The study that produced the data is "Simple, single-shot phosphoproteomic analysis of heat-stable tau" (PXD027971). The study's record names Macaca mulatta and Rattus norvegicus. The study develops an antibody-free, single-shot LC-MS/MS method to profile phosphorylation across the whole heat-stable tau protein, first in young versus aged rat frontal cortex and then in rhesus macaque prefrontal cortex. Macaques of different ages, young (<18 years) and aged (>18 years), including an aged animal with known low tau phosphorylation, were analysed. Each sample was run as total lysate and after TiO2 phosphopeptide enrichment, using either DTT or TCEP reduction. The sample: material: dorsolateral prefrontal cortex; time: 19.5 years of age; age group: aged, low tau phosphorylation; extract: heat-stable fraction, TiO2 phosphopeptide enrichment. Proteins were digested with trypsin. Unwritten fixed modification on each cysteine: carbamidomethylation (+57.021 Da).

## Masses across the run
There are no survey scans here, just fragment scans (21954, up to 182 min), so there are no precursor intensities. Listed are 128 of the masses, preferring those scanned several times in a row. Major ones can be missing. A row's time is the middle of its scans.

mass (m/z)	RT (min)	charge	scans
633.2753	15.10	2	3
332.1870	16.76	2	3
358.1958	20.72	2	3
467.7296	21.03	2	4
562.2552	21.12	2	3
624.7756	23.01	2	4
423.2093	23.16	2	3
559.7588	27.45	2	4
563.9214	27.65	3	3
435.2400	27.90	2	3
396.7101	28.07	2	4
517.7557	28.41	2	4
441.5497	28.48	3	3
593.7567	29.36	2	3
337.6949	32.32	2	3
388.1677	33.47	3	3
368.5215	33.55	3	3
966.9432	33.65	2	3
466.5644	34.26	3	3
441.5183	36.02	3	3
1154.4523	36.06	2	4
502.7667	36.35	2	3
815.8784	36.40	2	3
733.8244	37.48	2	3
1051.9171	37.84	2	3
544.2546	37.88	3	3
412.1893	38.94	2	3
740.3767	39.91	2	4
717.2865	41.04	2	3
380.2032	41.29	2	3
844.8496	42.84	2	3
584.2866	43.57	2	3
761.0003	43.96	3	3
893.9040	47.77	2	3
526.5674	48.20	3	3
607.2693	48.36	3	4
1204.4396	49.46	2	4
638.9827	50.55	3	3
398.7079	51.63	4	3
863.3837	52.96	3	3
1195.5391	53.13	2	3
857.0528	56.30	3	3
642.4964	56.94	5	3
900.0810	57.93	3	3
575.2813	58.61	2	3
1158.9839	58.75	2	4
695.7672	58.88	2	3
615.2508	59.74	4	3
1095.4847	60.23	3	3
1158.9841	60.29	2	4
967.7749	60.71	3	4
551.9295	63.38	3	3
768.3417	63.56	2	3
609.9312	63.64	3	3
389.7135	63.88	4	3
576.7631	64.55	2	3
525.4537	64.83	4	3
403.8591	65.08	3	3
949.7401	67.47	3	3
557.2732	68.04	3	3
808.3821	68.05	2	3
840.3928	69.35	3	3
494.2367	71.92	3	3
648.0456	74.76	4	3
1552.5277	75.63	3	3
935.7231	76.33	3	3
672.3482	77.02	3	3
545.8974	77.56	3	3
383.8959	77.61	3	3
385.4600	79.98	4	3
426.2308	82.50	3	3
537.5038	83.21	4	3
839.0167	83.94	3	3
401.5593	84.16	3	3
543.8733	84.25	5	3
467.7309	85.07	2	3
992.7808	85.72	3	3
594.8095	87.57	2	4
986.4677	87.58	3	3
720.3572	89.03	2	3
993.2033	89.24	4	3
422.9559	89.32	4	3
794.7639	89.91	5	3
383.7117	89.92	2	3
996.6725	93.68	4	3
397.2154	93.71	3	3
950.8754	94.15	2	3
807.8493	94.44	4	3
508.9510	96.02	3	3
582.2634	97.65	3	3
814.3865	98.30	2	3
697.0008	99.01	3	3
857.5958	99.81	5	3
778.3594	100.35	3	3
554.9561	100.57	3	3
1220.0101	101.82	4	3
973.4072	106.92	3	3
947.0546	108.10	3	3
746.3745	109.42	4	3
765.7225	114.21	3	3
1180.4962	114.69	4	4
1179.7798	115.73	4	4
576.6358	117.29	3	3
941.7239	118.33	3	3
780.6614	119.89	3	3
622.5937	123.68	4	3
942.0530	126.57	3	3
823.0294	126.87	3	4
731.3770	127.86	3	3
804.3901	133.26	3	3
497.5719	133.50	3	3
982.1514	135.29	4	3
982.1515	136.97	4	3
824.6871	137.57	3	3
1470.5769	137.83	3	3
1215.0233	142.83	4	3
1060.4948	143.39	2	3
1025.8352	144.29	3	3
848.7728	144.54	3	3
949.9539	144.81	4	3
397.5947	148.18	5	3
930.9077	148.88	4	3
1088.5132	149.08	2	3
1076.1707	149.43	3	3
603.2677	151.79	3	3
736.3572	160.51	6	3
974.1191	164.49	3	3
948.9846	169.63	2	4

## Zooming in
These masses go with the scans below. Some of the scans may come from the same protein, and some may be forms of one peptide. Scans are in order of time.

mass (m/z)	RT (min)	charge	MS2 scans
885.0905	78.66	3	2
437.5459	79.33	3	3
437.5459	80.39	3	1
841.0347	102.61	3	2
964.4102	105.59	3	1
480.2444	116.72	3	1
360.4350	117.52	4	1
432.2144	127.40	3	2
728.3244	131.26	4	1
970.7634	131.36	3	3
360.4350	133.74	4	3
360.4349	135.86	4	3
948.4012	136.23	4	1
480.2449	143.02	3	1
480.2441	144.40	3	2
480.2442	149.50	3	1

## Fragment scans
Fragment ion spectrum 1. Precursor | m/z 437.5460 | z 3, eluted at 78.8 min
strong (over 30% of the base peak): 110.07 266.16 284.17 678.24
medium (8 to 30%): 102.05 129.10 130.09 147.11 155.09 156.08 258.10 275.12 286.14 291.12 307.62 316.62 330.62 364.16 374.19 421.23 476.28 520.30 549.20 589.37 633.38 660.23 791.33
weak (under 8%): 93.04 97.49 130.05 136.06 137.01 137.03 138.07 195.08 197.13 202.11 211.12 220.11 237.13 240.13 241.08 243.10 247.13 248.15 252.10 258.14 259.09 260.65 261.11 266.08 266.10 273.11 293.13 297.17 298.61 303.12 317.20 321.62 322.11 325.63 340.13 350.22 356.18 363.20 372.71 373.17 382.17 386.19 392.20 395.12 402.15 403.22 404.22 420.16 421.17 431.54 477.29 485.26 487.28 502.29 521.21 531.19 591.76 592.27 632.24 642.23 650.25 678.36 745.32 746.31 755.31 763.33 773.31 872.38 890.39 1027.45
Annotation:
147.11 → y1 +K
284.17 → y2 +H
421.23 → y3 +H
211.12 → y3²⁺
520.30 → y4 +V
260.65 → y4²⁺
633.38 → y5 +I
317.20 → y5²⁺
291.12 → b2 +HH[+15.9949]
420.16 → b3 +E
549.20 → b4 +E
678.24 → b5 +E
791.33 → b6 +I
890.39 → b7 +V
1027.45 → b8 +H
129.10 → y1-H2O
130.09 → y1-NH3
266.16 → y2-H2O
403.22 → y3-H2O
372.71 → y6-H2O²⁺
273.11 → b2-H2O
402.15 → b3-H2O
531.19 → b4-H2O
266.10 → b4-H2O²⁺
660.23 → b5-H2O
330.62 → b5-H2O²⁺
773.31 → b6-H2O
872.38 → b7-H2O
521.21 → a4
650.25 → a5
763.33 → a6
431.54 → p-H2O³⁺
237.13 → int. VH
241.08 → int. EE-H2O
247.13 → int. HH-CO
259.09 → int. EE
275.12 → int. HH
350.22 → int. IVH
374.19 → int. VHH
102.05 → E immonium
110.07 → H immonium
ID: HH[+15.9949]EEEIVHHK - low, 45%; alternatively H[+15.9949]HEEEIVHHK - very low, 25%
The fragments leave the site open.

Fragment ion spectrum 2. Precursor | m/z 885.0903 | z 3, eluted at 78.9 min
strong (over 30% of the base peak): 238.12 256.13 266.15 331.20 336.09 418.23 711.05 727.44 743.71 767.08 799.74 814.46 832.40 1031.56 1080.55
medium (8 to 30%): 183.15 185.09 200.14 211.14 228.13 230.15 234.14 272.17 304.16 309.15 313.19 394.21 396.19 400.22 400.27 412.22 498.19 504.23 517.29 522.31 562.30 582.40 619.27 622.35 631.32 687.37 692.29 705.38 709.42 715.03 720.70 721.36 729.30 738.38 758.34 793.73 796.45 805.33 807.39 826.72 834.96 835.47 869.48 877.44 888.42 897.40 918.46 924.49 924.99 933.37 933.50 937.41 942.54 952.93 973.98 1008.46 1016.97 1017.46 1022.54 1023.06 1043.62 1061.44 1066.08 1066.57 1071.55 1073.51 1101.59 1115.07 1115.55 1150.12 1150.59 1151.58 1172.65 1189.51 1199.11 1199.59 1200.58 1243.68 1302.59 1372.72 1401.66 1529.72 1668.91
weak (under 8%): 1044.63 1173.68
Annotation:
234.14 → y2 +SK
331.20 → y3 +P
418.23 → y4 +S
517.29 → y5 +V
727.44 → y7 +PL
814.46 → y8 +S
942.54 → y9 +K
1043.62 → y10 +T
522.31 → y10²⁺
1172.65 → y11 +E
1243.68 → y12 +A
622.35 → y12²⁺
1372.72 → y13 +E
1668.91 → y16 +PAK
834.96 → y16²⁺
918.46 → y17²⁺ +S[+79.9663]
1080.55 → y20²⁺ +PVQ
832.40 → y23³⁺ +PAS[+79.9663]
256.13 → b3 +SAP
313.19 → y3-H2O
400.22 → y4-H2O
709.42 → y7-H2O
796.45 → y8-H2O
869.48 → y17-H3PO4²⁺
933.50 → y18-H3PO4²⁺
973.98 → y18-NH3²⁺
1031.56 → y20-H3PO4²⁺
1071.55 → y20-H2O²⁺
1115.07 → y21-H3PO4²⁺
1150.59 → y22-H3PO4²⁺
1199.11 → y23-H3PO4²⁺
238.12 → b3-H2O
309.15 → b4-H2O
396.19 → b5-H3PO4
228.13 → a3
183.15 → int. PL-CO
185.09 → int. SP
200.14 → int. AK
211.14 → int. PL
230.15 → int. TK
336.09 → int. PAS[+79.9663]
ID: SAPAS[+79.9663]PVQS[+79.9663]PAKEAETKSPLVSPSK - very high, 98%

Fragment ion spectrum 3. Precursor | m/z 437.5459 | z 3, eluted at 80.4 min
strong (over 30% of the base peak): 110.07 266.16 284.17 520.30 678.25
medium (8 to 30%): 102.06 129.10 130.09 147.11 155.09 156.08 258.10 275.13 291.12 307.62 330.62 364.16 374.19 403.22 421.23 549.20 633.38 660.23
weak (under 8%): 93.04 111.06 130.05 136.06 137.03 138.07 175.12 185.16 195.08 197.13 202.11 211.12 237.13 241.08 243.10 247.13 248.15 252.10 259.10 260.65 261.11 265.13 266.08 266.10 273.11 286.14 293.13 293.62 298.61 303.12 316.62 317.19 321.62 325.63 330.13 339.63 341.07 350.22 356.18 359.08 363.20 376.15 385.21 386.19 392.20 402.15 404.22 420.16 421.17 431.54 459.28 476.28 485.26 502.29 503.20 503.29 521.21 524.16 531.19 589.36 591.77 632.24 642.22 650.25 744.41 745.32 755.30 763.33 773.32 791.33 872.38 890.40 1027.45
Annotation:
147.11 → y1 +K
284.17 → y2 +H
421.23 → y3 +H
211.12 → y3²⁺
520.30 → y4 +V
260.65 → y4²⁺
633.38 → y5 +I
317.19 → y5²⁺
291.12 → b2 +HH[+15.9949]
420.16 → b3 +E
549.20 → b4 +E
678.25 → b5 +E
339.63 → b5²⁺
791.33 → b6 +I
890.40 → b7 +V
1027.45 → b8 +H
129.10 → y1-H2O
130.09 → y1-NH3
266.16 → y2-H2O
403.22 → y3-H2O
502.29 → y4-H2O
744.41 → y6-H2O
273.11 → b2-H2O
402.15 → b3-H2O
531.19 → b4-H2O
266.10 → b4-H2O²⁺
660.23 → b5-H2O
330.62 → b5-H2O²⁺
773.32 → b6-H2O
872.38 → b7-H2O
521.21 → a4
650.25 → a5
763.33 → a6
431.54 → p-H2O³⁺
237.13 → int. VH
247.13 → int. HH-CO
275.13 → int. HH
350.22 → int. IVH
374.19 → int. VHH
102.06 → E immonium
110.07 → H immonium
ID: HH[+15.9949]EEEIVHHK - low, 45%; alternatively H[+15.9949]HEEEIVHHK - very low, 25%
The fragments leave the site open.

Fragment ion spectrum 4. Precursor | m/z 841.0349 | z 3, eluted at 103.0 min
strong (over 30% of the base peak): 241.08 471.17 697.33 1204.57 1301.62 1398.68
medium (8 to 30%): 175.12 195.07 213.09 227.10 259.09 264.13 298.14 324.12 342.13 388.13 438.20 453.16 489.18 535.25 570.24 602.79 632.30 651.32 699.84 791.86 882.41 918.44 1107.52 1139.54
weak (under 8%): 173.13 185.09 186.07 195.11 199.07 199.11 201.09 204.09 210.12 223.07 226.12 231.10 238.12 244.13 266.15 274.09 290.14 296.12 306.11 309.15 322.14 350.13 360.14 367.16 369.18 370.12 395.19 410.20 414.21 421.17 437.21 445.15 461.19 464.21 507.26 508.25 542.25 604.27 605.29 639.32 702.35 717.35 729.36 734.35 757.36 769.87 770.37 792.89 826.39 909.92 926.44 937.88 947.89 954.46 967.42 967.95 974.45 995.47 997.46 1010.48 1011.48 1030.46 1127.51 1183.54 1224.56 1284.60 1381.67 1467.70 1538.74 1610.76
Annotation:
175.12 → y1 +R
290.14 → y2 +D
437.21 → y3 +F
697.33 → y5 +PY
882.41 → y7 +GQ
1107.52 → y9 +PQ
1204.57 → y10 +P
602.79 → y10²⁺
1301.62 → y11 +P
651.32 → y11²⁺
1398.68 → y12 +P
699.84 → y12²⁺
967.42 → y17²⁺
259.09 → b2 +[+42.0106]-SE
388.13 → b3 +E
489.18 → b4 +T
1284.60 → y11-NH3
1467.70 → y13-H3PO4
734.35 → y13-H3PO4²⁺
1538.74 → y14-H3PO4
769.87 → y14-H3PO4²⁺
918.44 → y17-H3PO4²⁺
241.08 → b2-H2O
370.12 → b3-H2O
471.17 → b4-H2O
570.24 → b5-H2O
231.10 → a2
360.14 → a3
461.19 → a4
195.11 → int. PP
199.11 → int. PE-CO
201.09 → int. EA
226.12 → int. PQ
227.10 → int. PE
298.14 → int. PEA
369.18 → int. PEAA
508.25 → int. PPQGQ
770.37 → y14-H3PO4²⁺ 13C
ID: [+42.0106]-SEETVPEAAS[+79.9663]PPPPQGQPYFDR - very high, 99%

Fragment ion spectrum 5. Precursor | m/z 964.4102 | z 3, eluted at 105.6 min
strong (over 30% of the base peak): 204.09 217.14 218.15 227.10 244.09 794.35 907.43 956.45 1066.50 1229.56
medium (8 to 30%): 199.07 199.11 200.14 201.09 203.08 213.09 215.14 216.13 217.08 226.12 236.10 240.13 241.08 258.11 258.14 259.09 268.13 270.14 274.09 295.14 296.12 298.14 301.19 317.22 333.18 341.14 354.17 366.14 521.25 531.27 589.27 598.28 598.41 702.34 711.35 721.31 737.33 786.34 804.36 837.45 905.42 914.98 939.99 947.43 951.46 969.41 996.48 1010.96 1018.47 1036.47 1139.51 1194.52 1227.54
Annotation:
218.15 → y2 +AK
317.22 → y3 +V
837.45 → y7
951.46 → y8 +N
1066.50 → y9 +D
1229.56 → y10 +Y
737.33 → y12²⁺ +DE
794.35 → y13²⁺ +N
589.27 → b5
200.14 → y2-H2O
217.14 → a2
ID: IMQDTEKDDNNNDEYDNYDELVAK - high, 90%

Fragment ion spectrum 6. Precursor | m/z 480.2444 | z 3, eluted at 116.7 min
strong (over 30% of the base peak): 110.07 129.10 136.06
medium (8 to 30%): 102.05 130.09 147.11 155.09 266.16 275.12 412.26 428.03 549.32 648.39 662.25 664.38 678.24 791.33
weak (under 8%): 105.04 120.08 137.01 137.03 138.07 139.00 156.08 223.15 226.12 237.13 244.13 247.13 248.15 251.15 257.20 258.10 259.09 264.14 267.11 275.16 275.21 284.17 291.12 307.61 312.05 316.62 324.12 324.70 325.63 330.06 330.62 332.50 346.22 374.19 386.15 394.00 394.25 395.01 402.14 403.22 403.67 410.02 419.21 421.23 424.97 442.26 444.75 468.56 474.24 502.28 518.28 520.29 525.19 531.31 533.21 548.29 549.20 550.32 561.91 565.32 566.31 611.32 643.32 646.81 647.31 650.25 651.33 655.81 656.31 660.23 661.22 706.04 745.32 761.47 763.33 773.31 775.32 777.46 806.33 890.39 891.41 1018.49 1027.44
Annotation: -
ID: no peptide assigned

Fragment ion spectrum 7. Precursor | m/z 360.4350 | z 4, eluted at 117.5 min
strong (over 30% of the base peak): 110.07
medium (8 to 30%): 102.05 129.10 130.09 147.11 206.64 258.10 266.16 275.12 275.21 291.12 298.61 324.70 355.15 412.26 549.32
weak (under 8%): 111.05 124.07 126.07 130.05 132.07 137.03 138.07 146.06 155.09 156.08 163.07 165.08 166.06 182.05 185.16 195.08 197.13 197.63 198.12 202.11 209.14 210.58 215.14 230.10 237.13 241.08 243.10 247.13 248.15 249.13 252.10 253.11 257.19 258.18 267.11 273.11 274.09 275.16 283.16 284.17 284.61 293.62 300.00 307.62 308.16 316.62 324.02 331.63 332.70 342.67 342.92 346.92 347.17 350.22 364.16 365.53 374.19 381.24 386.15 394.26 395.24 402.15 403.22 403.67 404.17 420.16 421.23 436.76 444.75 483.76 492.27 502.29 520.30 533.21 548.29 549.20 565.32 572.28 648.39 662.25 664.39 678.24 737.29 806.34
Annotation:
147.11 → y1 +K
275.21 → y2 +K
412.26 → y3 +H
206.64 → y3²⁺
565.32 → y4 +H[+15.9949]
283.16 → y4²⁺
664.39 → y5 +V
332.70 → y5²⁺
275.12 → b2 +HH
138.07 → b2²⁺
404.17 → b3 +E
533.21 → b4 +E
267.11 → b4²⁺
662.25 → b5 +E
331.63 → b5²⁺
129.10 → y1-H2O
130.09 → y1-NH3
257.19 → y2-H2O
258.18 → y2-NH3
394.26 → y3-H2O
395.24 → y3-NH3
198.12 → y3-NH3²⁺
548.29 → y4-NH3
444.75 → y7-H2O²⁺
386.15 → b3-H2O
247.13 → a2
102.05 → E immonium
110.07 → H immonium
ID: HHEEEIVH[+15.9949]HKK - low, 60%; alternatively HH[+15.9949]EEEIVHHKK - very low, 5%
The fragments leave the site open.

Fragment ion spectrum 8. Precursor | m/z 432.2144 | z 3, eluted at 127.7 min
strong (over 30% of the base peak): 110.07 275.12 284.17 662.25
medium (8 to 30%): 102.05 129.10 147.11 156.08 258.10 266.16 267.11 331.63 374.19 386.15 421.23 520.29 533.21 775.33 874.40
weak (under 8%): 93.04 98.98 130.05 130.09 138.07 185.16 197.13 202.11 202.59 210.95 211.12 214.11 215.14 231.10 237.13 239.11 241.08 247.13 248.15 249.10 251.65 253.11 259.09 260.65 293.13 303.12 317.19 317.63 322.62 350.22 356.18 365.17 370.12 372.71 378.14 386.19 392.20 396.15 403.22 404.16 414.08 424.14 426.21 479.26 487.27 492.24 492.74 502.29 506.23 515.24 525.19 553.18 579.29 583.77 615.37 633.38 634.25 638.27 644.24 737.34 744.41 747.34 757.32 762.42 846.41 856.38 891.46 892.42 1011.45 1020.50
Annotation:
147.11 → y1 +K
284.17 → y2 +H
421.23 → y3 +H
211.12 → y3²⁺
520.29 → y4 +V
260.65 → y4²⁺
633.38 → y5 +I
317.19 → y5²⁺
762.42 → y6 +E
891.46 → y7 +E
1020.50 → y8 +E
579.29 → y9²⁺ +H
275.12 → b2 +HH
138.07 → b2²⁺
404.16 → b3 +E
202.59 → b3²⁺
533.21 → b4 +E
267.11 → b4²⁺
662.25 → b5 +E
331.63 → b5²⁺
775.33 → b6 +I
874.40 → b7 +V
1011.45 → b8 +H
506.23 → b8²⁺
129.10 → y1-H2O
130.09 → y1-NH3
266.16 → y2-H2O
403.22 → y3-H2O
502.29 → y4-H2O
744.41 → y6-H2O
372.71 → y6-H2O²⁺
386.15 → b3-H2O
644.24 → b5-H2O
322.62 → b5-H2O²⁺
757.32 → b6-H2O
856.38 → b7-H2O
247.13 → a2
634.25 → a5
747.34 → a6
846.41 → a7
426.21 → p-H2O³⁺
237.13 → int. VH
350.22 → int. IVH
374.19 → int. VHH
378.14 → int. HEE-H2O
396.15 → int. HEE
479.26 → int. EIVH
487.27 → int. IVHH
525.19 → int. HEEE
102.05 → E immonium
110.07 → H immonium
ID: HHEEEIVHHK - very high, 99%

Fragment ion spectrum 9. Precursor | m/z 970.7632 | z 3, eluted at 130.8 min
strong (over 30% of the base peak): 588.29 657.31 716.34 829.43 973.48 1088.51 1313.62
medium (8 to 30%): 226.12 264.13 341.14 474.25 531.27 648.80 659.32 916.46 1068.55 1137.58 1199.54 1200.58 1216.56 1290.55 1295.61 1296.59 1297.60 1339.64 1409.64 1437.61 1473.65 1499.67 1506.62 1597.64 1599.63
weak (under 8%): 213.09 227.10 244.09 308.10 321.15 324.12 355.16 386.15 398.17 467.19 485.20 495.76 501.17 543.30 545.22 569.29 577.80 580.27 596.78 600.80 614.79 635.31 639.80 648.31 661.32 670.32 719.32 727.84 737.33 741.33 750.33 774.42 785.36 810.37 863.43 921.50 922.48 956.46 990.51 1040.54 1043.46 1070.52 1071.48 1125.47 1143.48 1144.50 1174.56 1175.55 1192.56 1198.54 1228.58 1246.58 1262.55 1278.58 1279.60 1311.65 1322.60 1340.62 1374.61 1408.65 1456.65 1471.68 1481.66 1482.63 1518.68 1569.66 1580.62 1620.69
Annotation:
474.25 → y4
531.27 → y5 +G
588.29 → y6 +G
659.32 → y7 +A
716.34 → y8 +G
829.43 → y9 +L
916.46 → y10 +S
973.48 → y11 +G
1088.51 → y12 +D
1216.56 → y13 +Q
1313.62 → y14 +P
657.31 → y14²⁺
1473.65 → y15 +C
737.33 → y15²⁺
1143.48 → b11
1290.55 → b12 +F
1437.61 → b13 +F
1597.64 → b14 +C
956.46 → y11-NH3
1071.48 → y12-NH3
1199.54 → y13-NH3
1295.61 → y14-H2O
1296.59 → y14-NH3
648.31 → y14-H2O²⁺
648.80 → y14-NH3²⁺
1125.47 → b11-H2O
1192.56 → b12-H3PO4
596.78 → b12-H3PO4²⁺
1339.64 → b13-H3PO4
670.32 → b13-H3PO4²⁺
1499.67 → b14-H3PO4
1580.62 → b14-NH3
750.33 → b14-H3PO4²⁺
1262.55 → a12
226.12 → int. PQ
244.09 → int. QD
308.10 → int. FC
341.14 → int. PQD
386.15 → int. CPQ
398.17 → int. PQDG
485.20 → int. PQDGS
501.17 → int. CPQD
1297.60 → y14-NH3 13C
ID: DSS[+79.9663]PPGPRPTAFFCPQDGSLGAGGPAMR - low, 60%; alternatively DS[+79.9663]SPPGPRPTAFFCPQDGSLGAGGPAMR - very low, 30%; alternatively DSSPPGPRPT[+79.9663]AFFCPQDGSLGAGGPAMR - very low, 10%
The fragments leave the site open.

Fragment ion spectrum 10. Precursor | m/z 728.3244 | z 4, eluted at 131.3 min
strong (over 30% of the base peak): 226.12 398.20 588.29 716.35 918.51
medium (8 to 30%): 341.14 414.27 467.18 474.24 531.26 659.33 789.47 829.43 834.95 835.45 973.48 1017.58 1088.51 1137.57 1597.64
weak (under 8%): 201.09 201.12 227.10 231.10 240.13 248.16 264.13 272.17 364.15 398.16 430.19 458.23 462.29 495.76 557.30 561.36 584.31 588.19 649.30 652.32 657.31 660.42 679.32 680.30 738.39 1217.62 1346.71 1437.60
Annotation:
474.24 → y4
531.26 → y5 +G
588.29 → y6 +G
659.33 → y7 +A
716.35 → y8 +G
829.43 → y9 +L
973.48 → y11 +GS
1088.51 → y12 +D
657.31 → y14²⁺ +PQ
1437.60 → b13
1597.64 → b14 +C
201.12 → int. SL
226.12 → int. PQ
341.14 → int. PQD
ID: DSS[+79.9663]PPGPRPTAFFCPQDGSLGAGGPAMR - low, 60%; alternatively DS[+79.9663]SPPGPRPTAFFCPQDGSLGAGGPAMR - very low, 20%; alternatively DSSPPGPRPT[+79.9663]AFFCPQDGSLGAGGPAMR - very low, 10%
The fragments leave the site open.

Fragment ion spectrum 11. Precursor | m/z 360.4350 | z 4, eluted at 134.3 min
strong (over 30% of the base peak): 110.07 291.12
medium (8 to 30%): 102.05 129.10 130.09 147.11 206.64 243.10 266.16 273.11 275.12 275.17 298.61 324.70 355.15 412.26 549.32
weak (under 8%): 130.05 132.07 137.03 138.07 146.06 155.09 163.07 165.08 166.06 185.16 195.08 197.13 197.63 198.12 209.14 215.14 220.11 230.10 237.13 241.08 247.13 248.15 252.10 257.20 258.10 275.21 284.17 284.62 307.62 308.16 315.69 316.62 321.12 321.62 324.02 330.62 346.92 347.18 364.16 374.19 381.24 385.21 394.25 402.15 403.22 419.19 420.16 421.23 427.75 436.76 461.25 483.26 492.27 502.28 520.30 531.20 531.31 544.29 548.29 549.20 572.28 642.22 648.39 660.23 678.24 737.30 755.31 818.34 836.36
Annotation:
147.11 → y1 +K
275.21 → y2 +K
412.26 → y3 +H
206.64 → y3²⁺
549.32 → y4 +H
275.17 → y4²⁺
648.39 → y5 +V
324.70 → y5²⁺
381.24 → y6²⁺ +I
291.12 → b2 +HH[+15.9949]
146.06 → b2²⁺
420.16 → b3 +E
549.20 → b4 +E
678.24 → b5 +E
129.10 → y1-H2O
130.09 → y1-NH3
257.20 → y2-H2O
394.25 → y3-H2O
198.12 → y3-NH3²⁺
531.31 → y4-H2O
436.76 → y7-H2O²⁺
273.11 → b2-H2O
402.15 → b3-H2O
531.20 → b4-H2O
660.23 → b5-H2O
330.62 → b5-H2O²⁺
209.14 → int. VH-CO
237.13 → int. VH
247.13 → int. HH-CO
266.16 → int. HK
275.12 → int. HH
374.19 → int. VHH
403.22 → int. HHK
102.05 → E immonium
110.07 → H immonium
ID: HH[+15.9949]EEEIVHHKK - low, 40%; alternatively H[+15.9949]HEEEIVHHKK - very low, 30%
The fragments leave the site open.

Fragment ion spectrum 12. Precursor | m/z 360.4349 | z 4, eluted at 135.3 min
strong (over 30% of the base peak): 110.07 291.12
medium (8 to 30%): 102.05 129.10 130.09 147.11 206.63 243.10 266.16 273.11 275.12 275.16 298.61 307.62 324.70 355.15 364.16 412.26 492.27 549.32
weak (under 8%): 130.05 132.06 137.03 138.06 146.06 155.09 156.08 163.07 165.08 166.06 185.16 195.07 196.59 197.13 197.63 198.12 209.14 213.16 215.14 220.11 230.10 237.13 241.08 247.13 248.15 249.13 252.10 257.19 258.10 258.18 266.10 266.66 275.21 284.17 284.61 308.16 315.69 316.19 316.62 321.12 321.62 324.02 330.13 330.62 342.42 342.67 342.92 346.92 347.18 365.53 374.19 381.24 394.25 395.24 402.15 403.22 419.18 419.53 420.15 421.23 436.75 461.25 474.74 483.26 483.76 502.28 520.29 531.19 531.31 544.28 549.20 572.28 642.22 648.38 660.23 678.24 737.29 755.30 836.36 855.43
Annotation:
147.11 → y1 +K
275.21 → y2 +K
412.26 → y3 +H
206.63 → y3²⁺
549.32 → y4 +H
275.16 → y4²⁺
648.38 → y5 +V
324.70 → y5²⁺
381.24 → y6²⁺ +I
291.12 → b2 +HH[+15.9949]
146.06 → b2²⁺
549.20 → b4 +EE
678.24 → b5 +E
129.10 → y1-H2O
130.09 → y1-NH3
257.19 → y2-H2O
258.18 → y2-NH3
394.25 → y3-H2O
395.24 → y3-NH3
198.12 → y3-NH3²⁺
531.31 → y4-H2O
436.75 → y7-H2O²⁺
273.11 → b2-H2O
402.15 → b3-H2O
531.19 → b4-H2O
266.10 → b4-H2O²⁺
660.23 → b5-H2O
330.62 → b5-H2O²⁺
185.16 → int. IV-CO
209.14 → int. VH-CO
213.16 → int. IV
237.13 → int. VH
247.13 → int. HH-CO
266.16 → int. HK
275.12 → int. HH
374.19 → int. VHH
403.22 → int. HHK
502.28 → int. VHHK
102.05 → E immonium
110.07 → H immonium
ID: HH[+15.9949]EEEIVHHKK - low, 45%; alternatively H[+15.9949]HEEEIVHHKK - very low, 30%
The fragments leave the site open.

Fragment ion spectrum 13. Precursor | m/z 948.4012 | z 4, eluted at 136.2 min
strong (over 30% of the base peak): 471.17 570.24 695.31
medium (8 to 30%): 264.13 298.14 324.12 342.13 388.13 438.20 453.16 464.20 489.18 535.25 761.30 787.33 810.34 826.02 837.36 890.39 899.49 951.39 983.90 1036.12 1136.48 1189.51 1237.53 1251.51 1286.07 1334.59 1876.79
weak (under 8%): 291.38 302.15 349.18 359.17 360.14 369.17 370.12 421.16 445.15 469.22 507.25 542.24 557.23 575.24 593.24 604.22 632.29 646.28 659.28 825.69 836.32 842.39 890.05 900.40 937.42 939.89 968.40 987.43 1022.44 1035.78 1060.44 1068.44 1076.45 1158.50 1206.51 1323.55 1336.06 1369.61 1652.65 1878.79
Against scan 4, this peptide measures about 1269.49 Da heavier. The peaks in common include that scan's b3 and b4. Shifted by that mass, divided by the ion's charge: scan 4's y10²⁺ to 1237.53 (y20²⁺ here), y11²⁺ to 1286.07 (y21²⁺ here), y12²⁺ to 1334.59 (y22²⁺ here).
Annotation:
469.22 → y3 +YMR
695.31 → y5 +PE
810.34 → y6 +D
983.90 → y15²⁺
1076.45 → y17²⁺ +GQ
1237.53 → y20²⁺ +PPQ
1286.07 → y21²⁺ +P
1334.59 → y22²⁺ +P
890.05 → y22³⁺
1068.44 → y27³⁺
388.13 → b3 +[+42.0106]-SEE
489.18 → b4 +T
370.12 → b3-H2O
471.17 → b4-H2O
570.24 → b5-H2O
1652.65 → b29-H2O²⁺
360.14 → a3
298.14 → int. PEA
324.12 → int. DPE-H2O
342.13 → int. DPE
369.17 → int. PEAA
ID: [+42.0106]-SEETVPEAAS[+79.9663]PPPPQGQPYFDRFSEDDPEYMR - high, 90%

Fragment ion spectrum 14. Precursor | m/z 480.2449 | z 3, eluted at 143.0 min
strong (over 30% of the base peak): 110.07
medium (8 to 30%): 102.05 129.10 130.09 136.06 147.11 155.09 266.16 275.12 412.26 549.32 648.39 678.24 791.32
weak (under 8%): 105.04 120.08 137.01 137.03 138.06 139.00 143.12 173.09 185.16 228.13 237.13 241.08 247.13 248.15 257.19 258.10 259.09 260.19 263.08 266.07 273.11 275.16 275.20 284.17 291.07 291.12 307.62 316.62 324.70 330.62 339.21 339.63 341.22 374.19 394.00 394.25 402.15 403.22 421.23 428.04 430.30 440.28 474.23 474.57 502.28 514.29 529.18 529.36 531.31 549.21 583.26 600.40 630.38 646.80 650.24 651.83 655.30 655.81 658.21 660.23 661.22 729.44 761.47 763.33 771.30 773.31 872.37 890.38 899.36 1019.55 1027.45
Annotation:
147.11 → y1 +K
275.20 → y2 +K
412.26 → y3 +H
549.32 → y4 +H
275.16 → y4²⁺
648.39 → y5 +V
324.70 → y5²⁺
761.47 → y6 +I
1019.55 → y8 +EE
291.12 → b2 +HH[+15.9949]
549.21 → b4 +EE
678.24 → b5 +E
339.63 → b5²⁺
791.32 → b6 +I
1027.45 → b8 +VH
646.80 → b10²⁺ +HK
129.10 → y1-H2O
130.09 → y1-NH3
257.19 → y2-H2O
394.25 → y3-H2O
531.31 → y4-H2O
273.11 → b2-H2O
402.15 → b3-H2O
660.23 → b5-H2O
330.62 → b5-H2O²⁺
773.31 → b6-H2O
872.37 → b7-H2O
650.24 → a5
763.33 → a6
474.23 → p-H2O³⁺
474.57 → p-NH3³⁺
237.13 → int. VH
247.13 → int. HH-CO
266.16 → int. HK
275.12 → int. HH
374.19 → int. VHH
403.22 → int. HHK
502.28 → int. VHHK
102.05 → E immonium
110.07 → H immonium
ID: HH[+15.9949]EEEIVHHKK - low, 45%; alternatively H[+15.9949]HEEEIVHHKK - very low, 20%
The fragments leave the site open.

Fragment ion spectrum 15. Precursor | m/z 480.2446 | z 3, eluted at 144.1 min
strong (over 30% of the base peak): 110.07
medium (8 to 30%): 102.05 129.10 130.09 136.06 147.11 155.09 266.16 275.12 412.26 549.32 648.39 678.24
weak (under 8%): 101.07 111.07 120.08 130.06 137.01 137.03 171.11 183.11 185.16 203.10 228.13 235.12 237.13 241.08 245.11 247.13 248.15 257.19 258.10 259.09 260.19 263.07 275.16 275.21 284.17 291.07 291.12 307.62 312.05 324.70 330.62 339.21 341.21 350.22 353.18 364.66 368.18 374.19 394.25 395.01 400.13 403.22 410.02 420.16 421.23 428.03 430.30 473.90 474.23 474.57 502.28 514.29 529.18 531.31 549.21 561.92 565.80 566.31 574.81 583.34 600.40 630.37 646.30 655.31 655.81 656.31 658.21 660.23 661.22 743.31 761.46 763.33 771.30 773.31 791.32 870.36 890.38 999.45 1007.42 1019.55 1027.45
Annotation:
147.11 → y1 +K
275.21 → y2 +K
412.26 → y3 +H
549.32 → y4 +H
275.16 → y4²⁺
648.39 → y5 +V
324.70 → y5²⁺
1019.55 → y8 +EEI
574.81 → y9²⁺ +E
291.12 → b2 +H[+15.9949]H
420.16 → b3 +E
678.24 → b5 +EE
791.32 → b6 +I
890.38 → b7 +V
1027.45 → b8 +H
129.10 → y1-H2O
130.09 → y1-NH3
257.19 → y2-H2O
394.25 → y3-H2O
531.31 → y4-H2O
565.80 → y9-H2O²⁺
660.23 → b5-H2O
330.62 → b5-H2O²⁺
773.31 → b6-H2O
763.33 → a6
999.45 → a8
474.23 → p-H2O³⁺
237.13 → int. VH
241.08 → int. EE-H2O
247.13 → int. HH-CO
259.09 → int. EE
266.16 → int. HK
275.12 → int. HH
350.22 → int. IVH
374.19 → int. VHH
403.22 → int. HHK
502.28 → int. VHHK
102.05 → E immonium
110.07 → H immonium
474.57 → p-H2O³⁺ 13C
ID: H[+15.9949]HEEEIVHHKK - very low, 35%; alternatively HH[+15.9949]EEEIVHHKK - very low, 25%
The fragments leave the site open.

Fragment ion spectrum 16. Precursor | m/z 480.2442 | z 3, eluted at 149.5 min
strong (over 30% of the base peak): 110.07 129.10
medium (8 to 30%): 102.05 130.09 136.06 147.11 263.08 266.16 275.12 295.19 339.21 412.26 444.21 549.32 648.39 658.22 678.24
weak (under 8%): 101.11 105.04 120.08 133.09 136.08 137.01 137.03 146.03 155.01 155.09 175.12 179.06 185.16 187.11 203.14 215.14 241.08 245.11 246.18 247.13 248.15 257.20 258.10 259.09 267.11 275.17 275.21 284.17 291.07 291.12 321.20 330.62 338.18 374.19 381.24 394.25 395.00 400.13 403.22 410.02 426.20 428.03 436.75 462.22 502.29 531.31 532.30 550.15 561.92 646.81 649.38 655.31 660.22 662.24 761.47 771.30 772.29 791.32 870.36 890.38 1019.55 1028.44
Annotation:
147.11 → y1 +K
275.21 → y2 +K
412.26 → y3 +H
549.32 → y4 +H
275.17 → y4²⁺
648.39 → y5 +V
761.47 → y6 +I
381.24 → y6²⁺
1019.55 → y8 +EE
291.12 → b2 +H[+15.9949]H
678.24 → b5 +EEE
791.32 → b6 +I
890.38 → b7 +V
646.81 → b10²⁺ +HHK
129.10 → y1-H2O
130.09 → y1-NH3
257.20 → y2-H2O
394.25 → y3-H2O
531.31 → y4-H2O
436.75 → y7-H2O²⁺
330.62 → b5-H2O²⁺
241.08 → int. EE-H2O
247.13 → int. HH-CO
259.09 → int. EE
266.16 → int. HK
267.11 → int. HE
275.12 → int. HH
374.19 → int. VHH
403.22 → int. HHK
502.29 → int. VHHK
101.11 → K immonium
102.05 → E immonium
110.07 → H immonium
ID: H[+15.9949]HEEEIVHHKK - very low, 25%; alternatively HH[+15.9949]EEEIVHHKK - very low, 20%
The fragments leave the site open.

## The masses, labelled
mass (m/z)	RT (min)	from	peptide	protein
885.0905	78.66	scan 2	SAPAS[+79.9663]PVQS[+79.9663]PAKEAETKSPLVSPSK	ADD2
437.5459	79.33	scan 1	HH[+15.9949]EEEIVHHK (only a guess)	ATP5IF1, if the peptide is right
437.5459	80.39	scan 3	HH[+15.9949]EEEIVHHK (only a guess)	ATP5IF1, if the peptide is right
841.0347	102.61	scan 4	[+42.0106]-SEETVPEAAS[+79.9663]PPPPQGQPYFDR	ADD2
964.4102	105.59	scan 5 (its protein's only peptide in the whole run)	IMQDTEKDDNNNDEYDNYDELVAK	Myelin transcription factor 1 domain-containing protein (G7NB77) (rests on one peptide)
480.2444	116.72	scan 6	unknown	-
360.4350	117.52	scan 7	HHEEEIVH[+15.9949]HKK (uncertain)	ATP5IF1, if the peptide is right
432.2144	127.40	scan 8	HHEEEIVHHK	ATP5IF1
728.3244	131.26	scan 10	DSS[+79.9663]PPGPRPTAFFCPQDGSLGAGGPAMR (site uncertain)	GPRIN1
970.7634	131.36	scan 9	DSS[+79.9663]PPGPRPTAFFCPQDGSLGAGGPAMR (site uncertain)	GPRIN1
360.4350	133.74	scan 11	HH[+15.9949]EEEIVHHKK (only a guess)	ATP5IF1, if the peptide is right
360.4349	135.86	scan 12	HH[+15.9949]EEEIVHHKK (only a guess)	ATP5IF1, if the peptide is right
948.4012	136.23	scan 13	[+42.0106]-SEETVPEAAS[+79.9663]PPPPQGQPYFDRFSEDDPEYMR	ADD2
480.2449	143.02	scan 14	HH[+15.9949]EEEIVHHKK (only a guess)	ATP5IF1, if the peptide is right
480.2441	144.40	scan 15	H[+15.9949]HEEEIVHHKK (only a guess)	ATP5IF1, if the peptide is right
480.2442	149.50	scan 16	H[+15.9949]HEEEIVHHKK (only a guess)	ATP5IF1, if the peptide is right

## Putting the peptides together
- Scans 2, 4 and 13: 3 peptides of Adducin 2 (ADD2, F7CGX1). These scans cover residues 2-33 and 596-620 of its 726 residues.